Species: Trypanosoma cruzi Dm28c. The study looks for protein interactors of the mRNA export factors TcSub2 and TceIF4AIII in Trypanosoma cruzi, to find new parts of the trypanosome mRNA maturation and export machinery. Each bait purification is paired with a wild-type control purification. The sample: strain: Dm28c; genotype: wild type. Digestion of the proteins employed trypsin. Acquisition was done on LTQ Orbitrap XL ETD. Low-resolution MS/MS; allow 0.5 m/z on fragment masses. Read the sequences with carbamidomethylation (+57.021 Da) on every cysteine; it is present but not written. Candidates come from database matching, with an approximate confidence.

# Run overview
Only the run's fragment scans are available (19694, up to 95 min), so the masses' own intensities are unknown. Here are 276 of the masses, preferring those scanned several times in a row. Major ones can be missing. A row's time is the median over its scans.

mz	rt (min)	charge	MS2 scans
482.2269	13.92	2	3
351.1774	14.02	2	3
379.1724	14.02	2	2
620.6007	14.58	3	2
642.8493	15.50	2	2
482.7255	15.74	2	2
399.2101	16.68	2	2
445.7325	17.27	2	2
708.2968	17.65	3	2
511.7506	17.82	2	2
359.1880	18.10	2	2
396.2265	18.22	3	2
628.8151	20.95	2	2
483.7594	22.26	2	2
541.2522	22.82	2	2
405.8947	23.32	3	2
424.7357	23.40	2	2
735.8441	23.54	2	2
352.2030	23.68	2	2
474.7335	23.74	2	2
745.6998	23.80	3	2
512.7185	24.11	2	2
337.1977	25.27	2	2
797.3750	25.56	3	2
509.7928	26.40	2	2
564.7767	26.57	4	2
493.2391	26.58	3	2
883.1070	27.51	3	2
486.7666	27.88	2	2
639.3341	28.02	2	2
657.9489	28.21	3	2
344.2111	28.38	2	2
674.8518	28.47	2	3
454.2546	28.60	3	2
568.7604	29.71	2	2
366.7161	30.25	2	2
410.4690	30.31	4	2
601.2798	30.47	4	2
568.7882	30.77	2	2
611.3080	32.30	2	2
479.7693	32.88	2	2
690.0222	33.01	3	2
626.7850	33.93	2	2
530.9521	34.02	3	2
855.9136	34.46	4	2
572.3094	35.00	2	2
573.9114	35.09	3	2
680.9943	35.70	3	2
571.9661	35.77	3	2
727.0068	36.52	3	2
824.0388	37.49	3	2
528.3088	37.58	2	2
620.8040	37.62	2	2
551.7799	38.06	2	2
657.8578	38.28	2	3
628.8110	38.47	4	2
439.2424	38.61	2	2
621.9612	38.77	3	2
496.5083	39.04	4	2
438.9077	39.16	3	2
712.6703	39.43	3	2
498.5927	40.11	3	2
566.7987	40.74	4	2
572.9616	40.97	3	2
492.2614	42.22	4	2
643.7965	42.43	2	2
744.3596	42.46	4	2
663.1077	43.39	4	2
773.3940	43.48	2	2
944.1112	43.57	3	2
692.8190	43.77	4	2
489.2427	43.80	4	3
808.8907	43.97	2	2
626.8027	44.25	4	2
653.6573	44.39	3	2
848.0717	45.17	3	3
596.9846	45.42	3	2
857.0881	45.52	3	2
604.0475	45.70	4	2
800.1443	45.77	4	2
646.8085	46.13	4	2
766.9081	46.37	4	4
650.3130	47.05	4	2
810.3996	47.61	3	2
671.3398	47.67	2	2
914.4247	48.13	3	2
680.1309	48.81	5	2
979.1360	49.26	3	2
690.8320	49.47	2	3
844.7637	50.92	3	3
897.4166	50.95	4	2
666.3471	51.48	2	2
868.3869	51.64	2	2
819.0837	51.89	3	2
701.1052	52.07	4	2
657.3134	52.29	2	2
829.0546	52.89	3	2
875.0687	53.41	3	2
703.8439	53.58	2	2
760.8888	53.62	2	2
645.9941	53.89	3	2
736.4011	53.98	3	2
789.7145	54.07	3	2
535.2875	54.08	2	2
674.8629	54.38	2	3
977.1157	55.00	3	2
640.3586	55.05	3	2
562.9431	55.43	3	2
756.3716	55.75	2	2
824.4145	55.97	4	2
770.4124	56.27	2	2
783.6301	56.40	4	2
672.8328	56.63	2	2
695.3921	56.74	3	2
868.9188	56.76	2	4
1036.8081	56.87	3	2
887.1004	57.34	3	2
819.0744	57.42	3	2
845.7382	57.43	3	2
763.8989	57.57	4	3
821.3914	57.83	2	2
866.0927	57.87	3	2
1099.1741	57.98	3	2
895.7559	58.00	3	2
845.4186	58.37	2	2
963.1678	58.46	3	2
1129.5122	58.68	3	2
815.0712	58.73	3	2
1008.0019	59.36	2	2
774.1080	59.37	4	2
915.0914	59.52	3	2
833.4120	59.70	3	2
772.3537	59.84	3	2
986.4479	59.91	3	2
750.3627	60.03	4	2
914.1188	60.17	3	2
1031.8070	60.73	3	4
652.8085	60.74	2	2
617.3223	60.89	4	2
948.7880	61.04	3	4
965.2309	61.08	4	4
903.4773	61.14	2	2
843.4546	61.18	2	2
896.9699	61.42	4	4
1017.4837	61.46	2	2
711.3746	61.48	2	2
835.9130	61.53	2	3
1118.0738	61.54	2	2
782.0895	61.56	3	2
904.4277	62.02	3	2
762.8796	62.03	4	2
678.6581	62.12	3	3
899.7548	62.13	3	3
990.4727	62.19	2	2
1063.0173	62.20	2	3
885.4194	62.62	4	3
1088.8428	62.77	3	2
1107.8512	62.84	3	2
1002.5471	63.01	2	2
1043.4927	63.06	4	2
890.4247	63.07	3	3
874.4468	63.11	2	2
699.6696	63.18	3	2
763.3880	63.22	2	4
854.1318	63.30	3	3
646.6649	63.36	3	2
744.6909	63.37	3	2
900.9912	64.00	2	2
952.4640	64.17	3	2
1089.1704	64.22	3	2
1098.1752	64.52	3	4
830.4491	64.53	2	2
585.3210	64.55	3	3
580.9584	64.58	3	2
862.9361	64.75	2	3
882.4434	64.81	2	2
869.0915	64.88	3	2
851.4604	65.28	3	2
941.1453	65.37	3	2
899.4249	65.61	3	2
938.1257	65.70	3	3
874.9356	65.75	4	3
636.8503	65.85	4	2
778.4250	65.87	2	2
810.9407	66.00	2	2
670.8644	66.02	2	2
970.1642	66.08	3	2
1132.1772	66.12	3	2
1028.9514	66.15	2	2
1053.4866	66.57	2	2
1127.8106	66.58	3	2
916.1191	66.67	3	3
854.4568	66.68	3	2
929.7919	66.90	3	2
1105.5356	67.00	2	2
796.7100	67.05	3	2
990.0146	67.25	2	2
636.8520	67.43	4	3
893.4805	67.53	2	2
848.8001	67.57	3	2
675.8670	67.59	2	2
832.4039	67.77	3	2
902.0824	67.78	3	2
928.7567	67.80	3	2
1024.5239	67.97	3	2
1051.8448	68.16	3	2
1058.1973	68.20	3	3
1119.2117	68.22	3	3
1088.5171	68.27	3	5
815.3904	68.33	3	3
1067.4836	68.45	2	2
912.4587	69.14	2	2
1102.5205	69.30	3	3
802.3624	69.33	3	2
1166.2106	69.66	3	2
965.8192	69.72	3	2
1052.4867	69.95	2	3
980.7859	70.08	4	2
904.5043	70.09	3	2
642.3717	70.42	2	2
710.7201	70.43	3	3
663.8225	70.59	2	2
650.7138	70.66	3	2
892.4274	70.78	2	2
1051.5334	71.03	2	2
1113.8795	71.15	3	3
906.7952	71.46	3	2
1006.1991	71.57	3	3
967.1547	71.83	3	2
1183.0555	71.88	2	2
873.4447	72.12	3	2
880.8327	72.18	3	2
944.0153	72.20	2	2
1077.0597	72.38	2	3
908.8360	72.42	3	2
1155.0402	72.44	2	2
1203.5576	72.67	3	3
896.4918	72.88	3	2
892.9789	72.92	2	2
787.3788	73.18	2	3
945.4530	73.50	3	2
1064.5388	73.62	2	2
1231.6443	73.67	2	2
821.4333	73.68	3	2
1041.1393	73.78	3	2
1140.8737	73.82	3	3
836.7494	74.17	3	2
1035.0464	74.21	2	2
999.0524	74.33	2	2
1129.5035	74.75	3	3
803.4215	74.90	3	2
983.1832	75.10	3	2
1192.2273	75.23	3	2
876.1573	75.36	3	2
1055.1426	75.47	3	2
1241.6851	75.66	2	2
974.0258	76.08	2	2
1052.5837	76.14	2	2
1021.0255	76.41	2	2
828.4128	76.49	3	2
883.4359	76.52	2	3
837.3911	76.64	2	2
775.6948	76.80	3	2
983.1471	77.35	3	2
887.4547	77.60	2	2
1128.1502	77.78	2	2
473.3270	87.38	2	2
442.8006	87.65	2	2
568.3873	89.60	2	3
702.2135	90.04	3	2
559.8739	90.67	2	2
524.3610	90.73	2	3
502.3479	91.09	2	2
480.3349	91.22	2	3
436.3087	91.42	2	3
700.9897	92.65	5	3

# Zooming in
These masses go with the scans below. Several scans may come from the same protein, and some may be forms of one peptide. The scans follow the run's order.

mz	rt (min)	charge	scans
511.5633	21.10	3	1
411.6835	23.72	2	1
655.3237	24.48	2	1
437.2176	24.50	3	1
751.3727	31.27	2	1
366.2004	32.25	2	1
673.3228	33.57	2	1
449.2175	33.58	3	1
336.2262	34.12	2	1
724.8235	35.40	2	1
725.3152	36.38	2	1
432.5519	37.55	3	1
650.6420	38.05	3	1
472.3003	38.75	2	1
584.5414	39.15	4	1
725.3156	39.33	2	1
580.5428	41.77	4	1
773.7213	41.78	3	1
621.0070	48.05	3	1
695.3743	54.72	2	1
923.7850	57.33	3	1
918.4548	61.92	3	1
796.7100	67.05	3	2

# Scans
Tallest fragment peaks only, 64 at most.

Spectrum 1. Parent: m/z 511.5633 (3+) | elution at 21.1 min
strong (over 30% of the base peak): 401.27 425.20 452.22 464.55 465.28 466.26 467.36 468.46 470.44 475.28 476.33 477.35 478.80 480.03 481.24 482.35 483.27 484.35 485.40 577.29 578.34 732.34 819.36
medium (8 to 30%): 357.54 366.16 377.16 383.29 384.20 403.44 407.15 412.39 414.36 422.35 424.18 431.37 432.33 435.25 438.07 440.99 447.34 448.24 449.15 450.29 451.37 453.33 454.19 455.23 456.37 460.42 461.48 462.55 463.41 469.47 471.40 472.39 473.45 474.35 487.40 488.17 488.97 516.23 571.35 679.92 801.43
Candidate: MIRDSESHAESDR
Assignment confidence: 99%
Fragment ions: y3 = 377.16; b3 or y7++ = 401.27; b8++ = 478.80; b4 = 516.23; y5 = 577.29; y5 13C = 578.34; b12++ = 679.92; b6 = 732.34; y7 = 801.43; b7 = 819.36

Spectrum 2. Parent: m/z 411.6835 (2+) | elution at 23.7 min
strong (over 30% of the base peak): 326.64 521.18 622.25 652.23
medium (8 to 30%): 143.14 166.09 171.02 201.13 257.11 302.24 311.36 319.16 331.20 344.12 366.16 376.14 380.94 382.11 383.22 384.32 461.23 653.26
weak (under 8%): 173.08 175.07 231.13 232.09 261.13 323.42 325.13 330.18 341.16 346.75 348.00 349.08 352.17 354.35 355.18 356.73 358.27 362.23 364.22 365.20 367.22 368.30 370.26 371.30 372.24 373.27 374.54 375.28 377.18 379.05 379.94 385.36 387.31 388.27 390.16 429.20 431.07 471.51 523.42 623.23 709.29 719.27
Candidate: AVMECGR
Assignment confidence: 99%
Fragment ions: a2 = 143.14; b2 = 171.02; y1 = 175.07; y2 = 232.09; b3 = 302.24; y5++ = 326.64; y6++ = 376.14; b4 = 431.07; y4 = 521.18; y5 = 652.23; y5 13C = 653.26

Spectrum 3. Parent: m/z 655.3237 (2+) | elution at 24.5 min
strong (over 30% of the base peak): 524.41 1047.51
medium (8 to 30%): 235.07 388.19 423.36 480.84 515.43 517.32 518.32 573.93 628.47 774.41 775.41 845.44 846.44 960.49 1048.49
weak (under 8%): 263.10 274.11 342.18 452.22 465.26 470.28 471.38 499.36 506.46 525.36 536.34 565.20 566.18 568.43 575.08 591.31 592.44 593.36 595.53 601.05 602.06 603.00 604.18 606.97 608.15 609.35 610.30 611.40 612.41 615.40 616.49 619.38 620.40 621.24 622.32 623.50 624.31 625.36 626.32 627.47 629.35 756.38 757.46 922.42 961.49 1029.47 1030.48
Candidate: YVSDAEKENVR
Assignment confidence: 99%
Fragment ions: a2 = 235.07; b2 = 263.10; y2 = 274.11; y3 = 388.19; y7++ = 423.36; b4 = 465.26; y8++ = 480.84; y4-H2O = 499.36; y9-H2O++ = 515.43; y4 = 517.32; y4 13C = 518.32; y9++ = 524.41; b5 = 536.34; y10++ = 573.93; y6-H2O = 756.38; y6 = 774.41; y7 = 845.44; y7 13C = 846.44; b8 = 922.42; y8 = 960.49; y8 13C = 961.49; y9-H2O = 1029.47; y9 = 1047.51; y9 13C = 1048.49

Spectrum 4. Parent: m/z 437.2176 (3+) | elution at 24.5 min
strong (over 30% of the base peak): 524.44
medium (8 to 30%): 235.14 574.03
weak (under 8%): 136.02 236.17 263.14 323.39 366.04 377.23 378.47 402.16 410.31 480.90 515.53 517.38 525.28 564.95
Same neutral mass as scan 3, at another charge and at about the same time. The peaks in common include scan 3's b2, y9++ and y10++.
Candidate: YVSDAEKENVR
Assignment confidence: 99%
Fragment ions: a2 = 235.14; b2 = 263.14; y9++ = 524.44; y10-H2O++ = 564.95; y10++ = 574.03

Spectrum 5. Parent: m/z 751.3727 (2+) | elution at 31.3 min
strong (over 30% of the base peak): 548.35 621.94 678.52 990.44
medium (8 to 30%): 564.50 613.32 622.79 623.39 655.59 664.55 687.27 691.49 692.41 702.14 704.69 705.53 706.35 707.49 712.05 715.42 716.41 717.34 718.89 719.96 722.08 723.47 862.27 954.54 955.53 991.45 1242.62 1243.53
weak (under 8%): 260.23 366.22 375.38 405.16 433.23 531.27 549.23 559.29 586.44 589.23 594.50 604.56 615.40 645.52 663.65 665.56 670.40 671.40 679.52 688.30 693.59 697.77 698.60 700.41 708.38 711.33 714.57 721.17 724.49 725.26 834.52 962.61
Candidate: RFEDSNIQHDIK
Assignment confidence: 99%
Fragment ions: y2 = 260.23; y3 = 375.38; a3 = 405.16; b3 = 433.23; b4-NH3 = 531.27; b4 = 548.35; b4 13C = 549.23; b9++ = 564.50; b10++ = 621.94; y5-NH3 = 623.39; y11-H2O++ = 664.55; b11++ = 678.52; a7 = 834.52; b7 = 862.27; y8 = 954.54; y8 13C = 955.53; b8 = 990.44; b8 13C = 991.45; b10 = 1242.62; b10 13C = 1243.53

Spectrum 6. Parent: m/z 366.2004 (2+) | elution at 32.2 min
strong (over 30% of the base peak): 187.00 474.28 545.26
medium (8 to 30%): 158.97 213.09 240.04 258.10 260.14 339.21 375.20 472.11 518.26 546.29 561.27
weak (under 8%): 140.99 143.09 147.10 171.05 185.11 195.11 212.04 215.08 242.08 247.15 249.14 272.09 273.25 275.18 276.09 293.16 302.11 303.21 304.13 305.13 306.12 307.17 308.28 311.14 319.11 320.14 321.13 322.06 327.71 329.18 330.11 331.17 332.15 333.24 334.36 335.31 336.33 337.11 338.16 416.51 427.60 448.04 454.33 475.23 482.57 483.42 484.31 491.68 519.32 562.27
Candidate: DAAVDLK
Assignment confidence: 99%
Fragment ions: y1 = 147.10; a2 = 158.97; b2 = 187.00; b3-H2O = 240.04; b3 = 258.10; y2 = 260.14; b4-H2O = 339.21; y3 = 375.20; b5 = 472.11; y4 = 474.28; y4 13C = 475.23; y5 = 545.26; y5 13C = 546.29

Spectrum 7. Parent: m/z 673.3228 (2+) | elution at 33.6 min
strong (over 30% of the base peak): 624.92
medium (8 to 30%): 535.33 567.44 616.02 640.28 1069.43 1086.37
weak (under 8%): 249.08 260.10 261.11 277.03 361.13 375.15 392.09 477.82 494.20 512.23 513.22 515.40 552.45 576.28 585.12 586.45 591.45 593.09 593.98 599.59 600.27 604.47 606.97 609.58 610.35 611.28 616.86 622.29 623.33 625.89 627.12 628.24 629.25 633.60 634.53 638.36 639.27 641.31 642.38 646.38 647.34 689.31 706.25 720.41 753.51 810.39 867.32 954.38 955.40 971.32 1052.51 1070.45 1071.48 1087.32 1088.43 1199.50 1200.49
Against scan 5, this peptide measures about 156.10 Da lighter. The peaks in common include that scan's y2 and y3. Moved by the same mass: that scan's b3 to 277.03 (b2 here), b4 to 392.09 (b3 here), b7 to 706.25 (b6 here), b10 to 1086.37 (b9 here).
Candidate: FEDSNIQHDIK
Assignment confidence: 99%
Fragment ions: a2 = 249.08; y2 = 260.10; b2 = 277.03; y3 = 375.15; b3 = 392.09; y4-H2O = 494.20; y4 = 512.23; y4 13C = 513.22; y9++ = 535.33; y5-H2O = 622.29; y5-NH3 = 623.33; y5 = 640.28; y5 13C = 641.31; b6 = 706.25; y7 = 867.32; b8 = 971.32; y9 = 1069.43; y9 13C = 1070.45; b9 = 1086.37; b9 13C = 1087.32; b10 = 1199.50; b10 13C = 1200.49

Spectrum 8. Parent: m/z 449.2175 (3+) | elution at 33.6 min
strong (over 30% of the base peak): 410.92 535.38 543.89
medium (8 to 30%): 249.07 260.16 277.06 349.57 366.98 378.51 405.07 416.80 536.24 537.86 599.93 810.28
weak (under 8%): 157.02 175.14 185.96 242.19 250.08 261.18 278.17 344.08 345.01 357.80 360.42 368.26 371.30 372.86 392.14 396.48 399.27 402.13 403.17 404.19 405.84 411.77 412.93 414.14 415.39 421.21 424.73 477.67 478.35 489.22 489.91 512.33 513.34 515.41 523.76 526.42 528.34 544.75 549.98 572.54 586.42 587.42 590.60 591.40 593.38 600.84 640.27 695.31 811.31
The same neutral mass as scan 7, at another charge and at about the same time. The peaks in common include that scan's b2, b3, y2, y4, y5 and y9++.
Candidate: FEDSNIQHDIK
Assignment confidence: 99%
Fragment ions: a2 = 249.07; y2 = 260.16; b2 = 277.06; b3 = 392.14; y4 = 512.33; y4 13C = 513.34; y9++ = 535.38; b9++ = 543.89; y10++ = 599.93; y5 = 640.27

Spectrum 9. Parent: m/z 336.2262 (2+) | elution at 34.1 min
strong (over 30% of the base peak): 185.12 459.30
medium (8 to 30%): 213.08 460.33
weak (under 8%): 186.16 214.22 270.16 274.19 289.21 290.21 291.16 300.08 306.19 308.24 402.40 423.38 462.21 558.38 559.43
Candidate: LVGLAAK
Assignment confidence: 80%
Fragment ions: a2 = 185.12; b2 = 213.08; y3 = 289.21; y5 = 459.30; y5 13C = 460.33; y6 = 558.38; y6 13C = 559.43

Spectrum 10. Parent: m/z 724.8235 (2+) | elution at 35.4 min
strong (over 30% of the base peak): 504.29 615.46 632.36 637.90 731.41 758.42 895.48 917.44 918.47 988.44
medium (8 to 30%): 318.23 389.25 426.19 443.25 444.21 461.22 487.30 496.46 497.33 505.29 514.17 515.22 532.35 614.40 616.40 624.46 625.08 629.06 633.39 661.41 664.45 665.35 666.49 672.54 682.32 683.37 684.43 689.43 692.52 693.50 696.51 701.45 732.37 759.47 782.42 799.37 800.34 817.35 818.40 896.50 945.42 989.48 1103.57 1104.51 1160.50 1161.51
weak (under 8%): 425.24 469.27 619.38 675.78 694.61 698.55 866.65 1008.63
Candidate: SSNGDAWVQDANGK
Assignment confidence: 99%
Fragment ions: y3 = 318.23; y4 = 389.25; b5-H2O = 443.25; b5 = 461.22; y5 = 504.29; y5 13C = 505.29; b6-H2O = 514.17; b6 = 532.35; y6 = 632.36; y6 13C = 633.39; y12++ = 637.90; y7 = 731.41; y7 13C = 732.37; b8-H2O = 799.37; b8-NH3 = 800.34; b8 = 817.35; b8 13C = 818.40; y8 = 917.44; y8 13C = 918.47; b9 = 945.42; y9 = 988.44; y9 13C = 989.48; y10 = 1103.57; y10 13C = 1104.51; y11 = 1160.50; y11 13C = 1161.51

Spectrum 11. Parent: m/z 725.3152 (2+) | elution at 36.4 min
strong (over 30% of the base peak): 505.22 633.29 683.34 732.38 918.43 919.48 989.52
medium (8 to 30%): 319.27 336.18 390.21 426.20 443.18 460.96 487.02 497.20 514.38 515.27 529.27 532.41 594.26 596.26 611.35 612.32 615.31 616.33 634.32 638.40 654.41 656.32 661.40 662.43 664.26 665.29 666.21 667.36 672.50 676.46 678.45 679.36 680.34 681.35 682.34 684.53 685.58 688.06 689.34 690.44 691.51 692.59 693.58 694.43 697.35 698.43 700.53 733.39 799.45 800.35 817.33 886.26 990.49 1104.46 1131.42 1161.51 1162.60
Candidate: SSNGDAWVQDAN(deam)GK
Assignment confidence: 95%
Fragment ions: y3 = 319.27; y4 = 390.21; b5-H2O = 443.18; y5 = 505.22; b6-NH3 = 515.27; y6-H2O = 615.31; y6 = 633.29; y6 13C = 634.32; y12++ = 638.40; y7 = 732.38; y7 13C = 733.39; b8-NH3 = 800.35; b8 = 817.33; y8 = 918.43; y8 13C = 919.48; y9 = 989.52; y9 13C = 990.49; y10 = 1104.46; b11 = 1131.42; y11 = 1161.51; y11 13C = 1162.60

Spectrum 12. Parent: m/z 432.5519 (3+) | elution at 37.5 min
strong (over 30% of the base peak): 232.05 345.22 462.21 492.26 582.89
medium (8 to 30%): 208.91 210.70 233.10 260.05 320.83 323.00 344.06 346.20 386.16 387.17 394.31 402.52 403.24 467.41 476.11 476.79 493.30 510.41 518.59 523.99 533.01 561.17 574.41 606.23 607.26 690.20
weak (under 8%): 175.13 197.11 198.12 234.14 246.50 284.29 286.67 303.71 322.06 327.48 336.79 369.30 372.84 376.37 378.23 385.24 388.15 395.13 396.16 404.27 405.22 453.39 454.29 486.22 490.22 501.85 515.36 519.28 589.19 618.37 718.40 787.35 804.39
Candidate: MKETAENFLGR
Assignment confidence: 99%
Fragment ions: y1 = 175.13; y2 = 232.05; b2 = 260.05; y5++ = 303.71; y3 = 345.22; b7++ = 402.52; a4 = 462.21; b8++ = 476.11; b4 = 490.22; y4 = 492.26; y4 13C = 493.30; y9++ = 518.59; b9++ = 533.01; b5 or b10++ = 561.17; y10++ = 582.89; y5 = 606.23; y5 13C = 607.26; b6 = 690.20; b7 = 804.39

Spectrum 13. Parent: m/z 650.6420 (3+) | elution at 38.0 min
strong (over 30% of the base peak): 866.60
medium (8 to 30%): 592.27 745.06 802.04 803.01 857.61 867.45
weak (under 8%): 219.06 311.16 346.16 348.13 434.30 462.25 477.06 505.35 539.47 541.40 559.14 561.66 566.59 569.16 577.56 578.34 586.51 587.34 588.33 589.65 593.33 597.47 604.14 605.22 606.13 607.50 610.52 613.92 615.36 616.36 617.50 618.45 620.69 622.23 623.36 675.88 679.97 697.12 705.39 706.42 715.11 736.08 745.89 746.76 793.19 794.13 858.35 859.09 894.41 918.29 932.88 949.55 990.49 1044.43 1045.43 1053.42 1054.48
Candidate: SMENPNVTKDELSAATDK
Assignment confidence: 99%
Fragment ions: b2 = 219.06; b3 = 348.13; y4 = 434.30; b4 = 462.25; y5 = 505.35; y10++ = 539.47; y6 = 592.27; y6 13C = 593.33; y7 = 705.39; y14++ = 745.06; y15++ = 802.04; y16-H2O++ = 857.61; y16++ = 866.60; y9 = 949.55

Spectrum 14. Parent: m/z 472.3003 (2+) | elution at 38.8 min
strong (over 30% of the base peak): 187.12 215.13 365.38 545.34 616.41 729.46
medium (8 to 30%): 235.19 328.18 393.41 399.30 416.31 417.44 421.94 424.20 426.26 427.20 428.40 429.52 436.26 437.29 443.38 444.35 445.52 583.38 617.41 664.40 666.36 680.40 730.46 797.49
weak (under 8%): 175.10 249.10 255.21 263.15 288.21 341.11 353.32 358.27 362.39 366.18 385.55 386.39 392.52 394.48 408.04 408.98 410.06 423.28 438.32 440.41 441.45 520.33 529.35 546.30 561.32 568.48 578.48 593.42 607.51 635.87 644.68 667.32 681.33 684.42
Candidate: TLLAELRK
Assignment confidence: 99%
Fragment ions: a2 = 187.12; b2 = 215.13; b3 = 328.18; y6++ = 365.38; b4 = 399.30; y3 = 416.31; y7++ = 421.94; y4 = 545.34; y4 13C = 546.30; y5 = 616.41; y5 13C = 617.41; y6 = 729.46; y6 13C = 730.46; b7 = 797.49

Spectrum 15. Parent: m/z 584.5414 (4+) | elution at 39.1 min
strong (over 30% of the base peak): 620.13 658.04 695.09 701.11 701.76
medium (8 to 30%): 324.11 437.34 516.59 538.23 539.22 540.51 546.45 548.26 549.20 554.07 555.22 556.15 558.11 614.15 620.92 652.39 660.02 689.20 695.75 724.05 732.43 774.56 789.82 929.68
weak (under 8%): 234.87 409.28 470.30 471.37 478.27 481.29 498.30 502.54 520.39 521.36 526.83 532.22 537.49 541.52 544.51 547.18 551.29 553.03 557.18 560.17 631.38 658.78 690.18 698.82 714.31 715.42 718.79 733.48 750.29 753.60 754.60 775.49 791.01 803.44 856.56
Candidate: SM(ox)ENPNVTKDELSAATDKLQK
Assignment confidence: 99%
Fragment ions: b4 = 478.27; y4-H2O = 498.30; y4 or y14+++ = 516.59; y10++ = 538.23; y17+++ = 620.13; y18+++ = 658.04; y12++ = 660.02; b6 = 689.20; b6 13C = 690.18; y19+++ = 701.11; y13++ = 724.05; y6 = 732.43; y6 13C = 733.48; y14++ = 774.56; y7 = 803.44; y8-H2O = 856.56; y17++ = 929.68

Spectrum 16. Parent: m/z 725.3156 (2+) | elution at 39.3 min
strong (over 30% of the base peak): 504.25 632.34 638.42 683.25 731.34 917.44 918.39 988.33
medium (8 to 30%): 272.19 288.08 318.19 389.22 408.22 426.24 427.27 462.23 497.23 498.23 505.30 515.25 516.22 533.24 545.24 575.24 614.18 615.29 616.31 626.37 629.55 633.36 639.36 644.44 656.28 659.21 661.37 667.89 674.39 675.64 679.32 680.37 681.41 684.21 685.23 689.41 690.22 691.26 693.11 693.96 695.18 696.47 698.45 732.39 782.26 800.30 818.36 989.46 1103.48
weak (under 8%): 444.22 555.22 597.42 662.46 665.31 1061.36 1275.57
Compared with scan 10, the neutral mass is about 0.98 Da heavier. Shared peaks include scan 10's y3, y4, y5, y6, y7, y8, y9 and y10.
Candidate: SSN(deam)GDAWVQDANGK
Assignment confidence: 98%
Fragment ions: y3 = 318.19; y4 = 389.22; b5-H2O = 444.22; b5 = 462.23; y5 = 504.25; y5 13C = 505.30; b6-H2O = 515.25; b6 = 533.24; y6-NH3 = 615.29; y6-NH3 13C = 616.31; y6 = 632.34; y6 13C = 633.36; y12++ = 638.42; y7 = 731.34; y7 13C = 732.39; b8-H2O = 800.30; b8 = 818.36; y8 = 917.44; y8 13C = 918.39; y9 = 988.33; y9 13C = 989.46; b10 = 1061.36; y10 = 1103.48

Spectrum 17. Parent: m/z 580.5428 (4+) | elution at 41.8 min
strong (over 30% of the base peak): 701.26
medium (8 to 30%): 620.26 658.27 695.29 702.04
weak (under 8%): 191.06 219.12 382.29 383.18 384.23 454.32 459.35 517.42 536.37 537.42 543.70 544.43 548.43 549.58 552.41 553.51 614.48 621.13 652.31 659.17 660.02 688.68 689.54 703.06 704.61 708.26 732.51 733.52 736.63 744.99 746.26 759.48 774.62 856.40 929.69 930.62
Compared with scan 15, this peptide measures about 15.99 Da lighter. Recurring here: that scan's y17++, y17+++, y18+++ and y19+++.
Candidate: SMENPNVTKDELSAATDKLQK
Assignment confidence: 90%
Fragment ions: a2 = 191.06; y17+++ = 620.26; y18+++ = 658.27; y19-H2O+++ = 695.29; y19+++ = 701.26; y20+++ = 744.99; y17++ = 929.69

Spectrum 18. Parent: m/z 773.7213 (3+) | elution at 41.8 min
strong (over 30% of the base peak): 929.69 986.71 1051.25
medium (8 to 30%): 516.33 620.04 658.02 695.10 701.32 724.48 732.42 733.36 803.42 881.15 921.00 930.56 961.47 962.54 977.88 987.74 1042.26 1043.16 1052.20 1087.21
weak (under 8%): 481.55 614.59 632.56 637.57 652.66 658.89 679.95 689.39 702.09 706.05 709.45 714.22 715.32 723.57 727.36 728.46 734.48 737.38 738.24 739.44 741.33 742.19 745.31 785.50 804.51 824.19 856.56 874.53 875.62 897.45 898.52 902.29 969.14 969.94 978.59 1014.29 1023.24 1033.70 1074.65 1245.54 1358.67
Same neutral mass as scan 17, at another charge and at about the same time. Recurring here: scan 17's y17++, y17+++, y18+++ and y19+++.
Candidate: SMENPNVTKDELSAATDKLQK
Assignment confidence: 99%
Fragment ions: y4 = 516.33; y17+++ = 620.04; y18+++ = 658.02; b12++ = 679.95; y19+++ = 701.32; y6 = 732.42; y7 = 803.42; y7 13C = 804.51; y8-H2O = 856.56; y8 = 874.53; y8 13C = 875.62; y16++ = 881.15; b17++ = 902.29; y17++ = 929.69; y9 = 961.47; y9 13C = 962.54; y18++ = 986.71; y19-H2O++ = 1042.26; y19++ = 1051.25; y10 = 1074.65; b20++ = 1087.21; b11 = 1245.54; b12 = 1358.67

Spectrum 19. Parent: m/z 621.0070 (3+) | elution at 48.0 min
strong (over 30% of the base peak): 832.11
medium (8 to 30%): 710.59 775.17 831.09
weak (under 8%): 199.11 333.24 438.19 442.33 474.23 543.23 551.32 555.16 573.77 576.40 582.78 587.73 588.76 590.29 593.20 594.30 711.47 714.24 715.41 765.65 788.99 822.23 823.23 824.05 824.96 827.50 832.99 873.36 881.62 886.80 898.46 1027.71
Candidate: VVNEPTAAALAYGLDKTK
Assignment confidence: 90%
Fragment ions: y14++ = 710.59; y15++ = 775.17; y16-H2O++ = 823.23; y16++ = 832.11; y17++ = 881.62

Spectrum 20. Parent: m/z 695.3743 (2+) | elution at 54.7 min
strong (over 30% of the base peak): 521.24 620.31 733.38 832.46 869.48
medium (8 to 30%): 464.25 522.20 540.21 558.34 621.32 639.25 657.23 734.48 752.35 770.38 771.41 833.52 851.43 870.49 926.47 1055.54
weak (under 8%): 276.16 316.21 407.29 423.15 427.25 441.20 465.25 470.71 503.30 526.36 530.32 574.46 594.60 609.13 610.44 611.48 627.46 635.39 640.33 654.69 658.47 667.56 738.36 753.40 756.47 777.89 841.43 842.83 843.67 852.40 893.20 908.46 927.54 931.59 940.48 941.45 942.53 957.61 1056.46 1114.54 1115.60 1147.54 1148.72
Candidate: EISEVVLVGGMTR
Assignment confidence: 99%
Fragment ions: y2 = 276.16; y3 = 407.29; b4-H2O = 441.20; y4 = 464.25; y4 13C = 465.25; y5-H2O = 503.30; y5 = 521.24; y5 13C = 522.20; a5 = 530.32; b5-H2O = 540.21; b5 = 558.34; y6 = 620.31; y6 13C = 621.32; b6-H2O = 639.25; b6-H2O 13C = 640.33; b6 = 657.23; y7 = 733.38; y7 13C = 734.48; b7-H2O = 752.35; b7-H2O 13C = 753.40; b7 = 770.38; b7 13C = 771.41; y8 = 832.46; y8 13C = 833.52; b8-H2O = 851.43; b8-H2O 13C = 852.40; b8 = 869.48; b8 13C = 870.49; b9-H2O = 908.46; b9 = 926.47; b9 13C = 927.54; y9 = 931.59; b11 = 1114.54; b11 13C = 1115.60; y11 = 1147.54; y11 13C = 1148.72

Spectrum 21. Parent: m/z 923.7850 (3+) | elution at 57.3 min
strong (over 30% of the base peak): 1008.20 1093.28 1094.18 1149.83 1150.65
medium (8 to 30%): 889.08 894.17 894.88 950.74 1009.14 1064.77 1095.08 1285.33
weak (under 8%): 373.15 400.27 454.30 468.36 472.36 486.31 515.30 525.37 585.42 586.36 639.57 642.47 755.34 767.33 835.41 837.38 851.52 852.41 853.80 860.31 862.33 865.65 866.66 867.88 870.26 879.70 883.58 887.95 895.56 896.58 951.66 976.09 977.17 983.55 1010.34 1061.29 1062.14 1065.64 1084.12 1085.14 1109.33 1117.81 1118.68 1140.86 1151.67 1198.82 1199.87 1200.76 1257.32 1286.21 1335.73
Candidate: VTGDVIGIDLGTTYSCVAVM(ox)EGDKPR
Assignment confidence: 99%
Fragment ions: b4 = 373.15; y3 = 400.27; b5-H2O = 454.30; b5 = 472.36; y4 = 515.30; b6 = 585.42; b6 13C = 586.36; b7 = 642.47; b9-H2O = 852.41; y15++ = 865.65; y16++ = 894.17; y17++ = 950.74; b10 = 983.55; y18++ = 1008.20; y19++ = 1064.77; y20++ = 1093.28; y21++ = 1149.83; y24++ = 1285.33; y25++ = 1335.73

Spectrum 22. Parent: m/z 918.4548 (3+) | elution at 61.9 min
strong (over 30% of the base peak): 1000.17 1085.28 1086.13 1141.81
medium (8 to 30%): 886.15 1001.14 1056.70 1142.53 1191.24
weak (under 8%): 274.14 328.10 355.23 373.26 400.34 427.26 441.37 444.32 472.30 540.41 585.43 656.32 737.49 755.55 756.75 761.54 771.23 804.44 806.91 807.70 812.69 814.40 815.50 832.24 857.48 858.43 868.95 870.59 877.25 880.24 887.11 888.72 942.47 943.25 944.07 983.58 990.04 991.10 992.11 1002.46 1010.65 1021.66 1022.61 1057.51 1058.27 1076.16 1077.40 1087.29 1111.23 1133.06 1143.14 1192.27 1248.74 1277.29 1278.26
Relative to scan 21, this peptide measures about 15.99 Da lighter. Recurring here: that scan's b4, b5 and b6. Moved by the same mass, divided by the ion's charge: scan 21's y15++ to 857.48, y16++ to 886.15, y17++ to 942.47, y18++ to 1000.17, y19++ to 1056.70.
Candidate: VTGDVIGIDLGTTYSCVAVMEGDKPR
Assignment confidence: 99%
Fragment ions: b4 = 373.26; b5 = 472.30; b6 = 585.43; b8-H2O = 737.49; b8 = 755.55; y14++ = 806.91; y7-H2O = 814.40; y7-H2O 13C = 815.50; y15++ = 857.48; y16++ = 886.15; y17++ = 942.47; y18-H2O++ = 991.10; y18++ = 1000.17; y9 = 1002.46; y19++ = 1056.70; y20-H2O++ = 1076.16; y20++ = 1085.28; y21++ = 1141.81; y22++ = 1191.24; y24++ = 1277.29

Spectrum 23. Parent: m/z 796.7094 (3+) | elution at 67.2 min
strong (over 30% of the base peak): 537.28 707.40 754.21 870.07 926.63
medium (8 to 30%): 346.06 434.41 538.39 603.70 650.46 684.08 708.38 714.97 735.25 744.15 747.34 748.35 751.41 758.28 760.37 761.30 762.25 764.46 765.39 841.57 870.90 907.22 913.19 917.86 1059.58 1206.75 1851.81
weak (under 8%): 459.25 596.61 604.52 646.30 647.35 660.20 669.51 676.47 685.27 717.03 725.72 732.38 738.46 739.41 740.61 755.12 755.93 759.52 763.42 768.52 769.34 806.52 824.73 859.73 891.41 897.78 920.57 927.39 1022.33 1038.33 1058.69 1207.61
Candidate: EMAADNQMMGQFDLVGIPPAPR
Assignment confidence: 90%
Fragment ions: y5 = 537.28; y5 13C = 538.39; y12-H2O++ = 646.30; y6 = 650.46; y13++ = 684.08; y7 = 707.40; y7 13C = 708.38; a7 = 732.38; b13++ = 735.25; y14-H2O++ = 740.61; b7 = 760.37; y8 = 806.52; b15++ = 841.57; b16++ = 870.07; b8 = 891.41; b17-H2O++ or b17-NH3++ = 917.86; b17++ = 926.63; b9 = 1022.33; b17 = 1851.81

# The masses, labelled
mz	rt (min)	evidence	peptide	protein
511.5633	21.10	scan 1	MIRDSESHAESDR	Putative heat shock 70 kDa protein, mitochondrial (A0A2V2VMC7)
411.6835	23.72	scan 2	AVMECGR	Putative heat shock 70 kDa protein, mitochondrial (A0A2V2VMC7)
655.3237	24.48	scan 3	YVSDAEKENVR	Putative heat shock 70 kDa protein, mitochondrial (A0A2V2VMC7)
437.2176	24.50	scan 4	YVSDAEKENVR	Putative heat shock 70 kDa protein, mitochondrial (A0A2V2VMC7)
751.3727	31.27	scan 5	RFEDSNIQHDIK	Putative heat shock 70 kDa protein, mitochondrial (A0A2V2VMC7)
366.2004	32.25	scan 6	DAAVDLK	Putative heat shock 70 kDa protein, mitochondrial (A0A2V2VMC7)
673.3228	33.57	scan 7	FEDSNIQHDIK	Putative heat shock 70 kDa protein, mitochondrial (A0A2V2VMC7)
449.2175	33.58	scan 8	FEDSNIQHDIK	Putative heat shock 70 kDa protein, mitochondrial (A0A2V2VMC7)
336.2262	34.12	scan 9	LVGLAAK (uncertain)	Putative heat shock 70 kDa protein, mitochondrial (A0A2V2VMC7), if the peptide is right
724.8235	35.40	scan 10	SSNGDAWVQDANGK	Putative heat shock 70 kDa protein, mitochondrial (A0A2V2VMC7)
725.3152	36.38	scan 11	SSNGDAWVQDAN(deam)GK	Putative heat shock 70 kDa protein, mitochondrial (A0A2V2VMC7)
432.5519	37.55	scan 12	MKETAENFLGR	Putative heat shock 70 kDa protein, mitochondrial (A0A2V2VMC7)
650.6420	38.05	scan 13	SMENPNVTKDELSAATDK	Putative heat shock 70 kDa protein, mitochondrial (A0A2V2VMC7)
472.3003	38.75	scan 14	TLLAELRK	Putative heat shock 70 kDa protein, mitochondrial (A0A2V2VMC7)
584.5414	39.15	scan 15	SM(ox)ENPNVTKDELSAATDKLQK	Putative heat shock 70 kDa protein, mitochondrial (A0A2V2VMC7)
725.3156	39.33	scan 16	SSN(deam)GDAWVQDANGK	Putative heat shock 70 kDa protein, mitochondrial (A0A2V2VMC7)
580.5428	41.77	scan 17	SMENPNVTKDELSAATDKLQK	Putative heat shock 70 kDa protein, mitochondrial (A0A2V2VMC7)
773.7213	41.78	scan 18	SMENPNVTKDELSAATDKLQK	Putative heat shock 70 kDa protein, mitochondrial (A0A2V2VMC7)
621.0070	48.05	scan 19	VVNEPTAAALAYGLDKTK	Putative heat shock 70 kDa protein, mitochondrial (A0A2V2VMC7)
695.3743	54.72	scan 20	EISEVVLVGGMTR	Putative heat shock 70 kDa protein, mitochondrial (A0A2V2VMC7)
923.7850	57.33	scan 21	VTGDVIGIDLGTTYSCVAVM(ox)EGDKPR	Putative heat shock 70 kDa protein, mitochondrial (A0A2V2VMC7)
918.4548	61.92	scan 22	VTGDVIGIDLGTTYSCVAVMEGDKPR	Putative heat shock 70 kDa protein, mitochondrial (A0A2V2VMC7)
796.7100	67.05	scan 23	EMAADNQMMGQFDLVGIPPAPR	Putative heat shock 70 kDa protein, mitochondrial (A0A2V2VMC7)

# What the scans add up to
- Scans 1, 2, 3, 4, 5, 6, 7, 8, 10, 11, 12, 13, 14, 15, 16, 17, 18, 19, 20, 21, 22 and 23: 15 peptides of Putative heat shock 70 kDa protein, mitochondrial (C3747_249g19, A0A2V2VMC7). These scans cover residues 25-50, 100-111, 120-133, 148-158, 193-210, 346-365, 466-487, 535-547 and 575-621 of its 655 residues. Scan 9 may belong here too.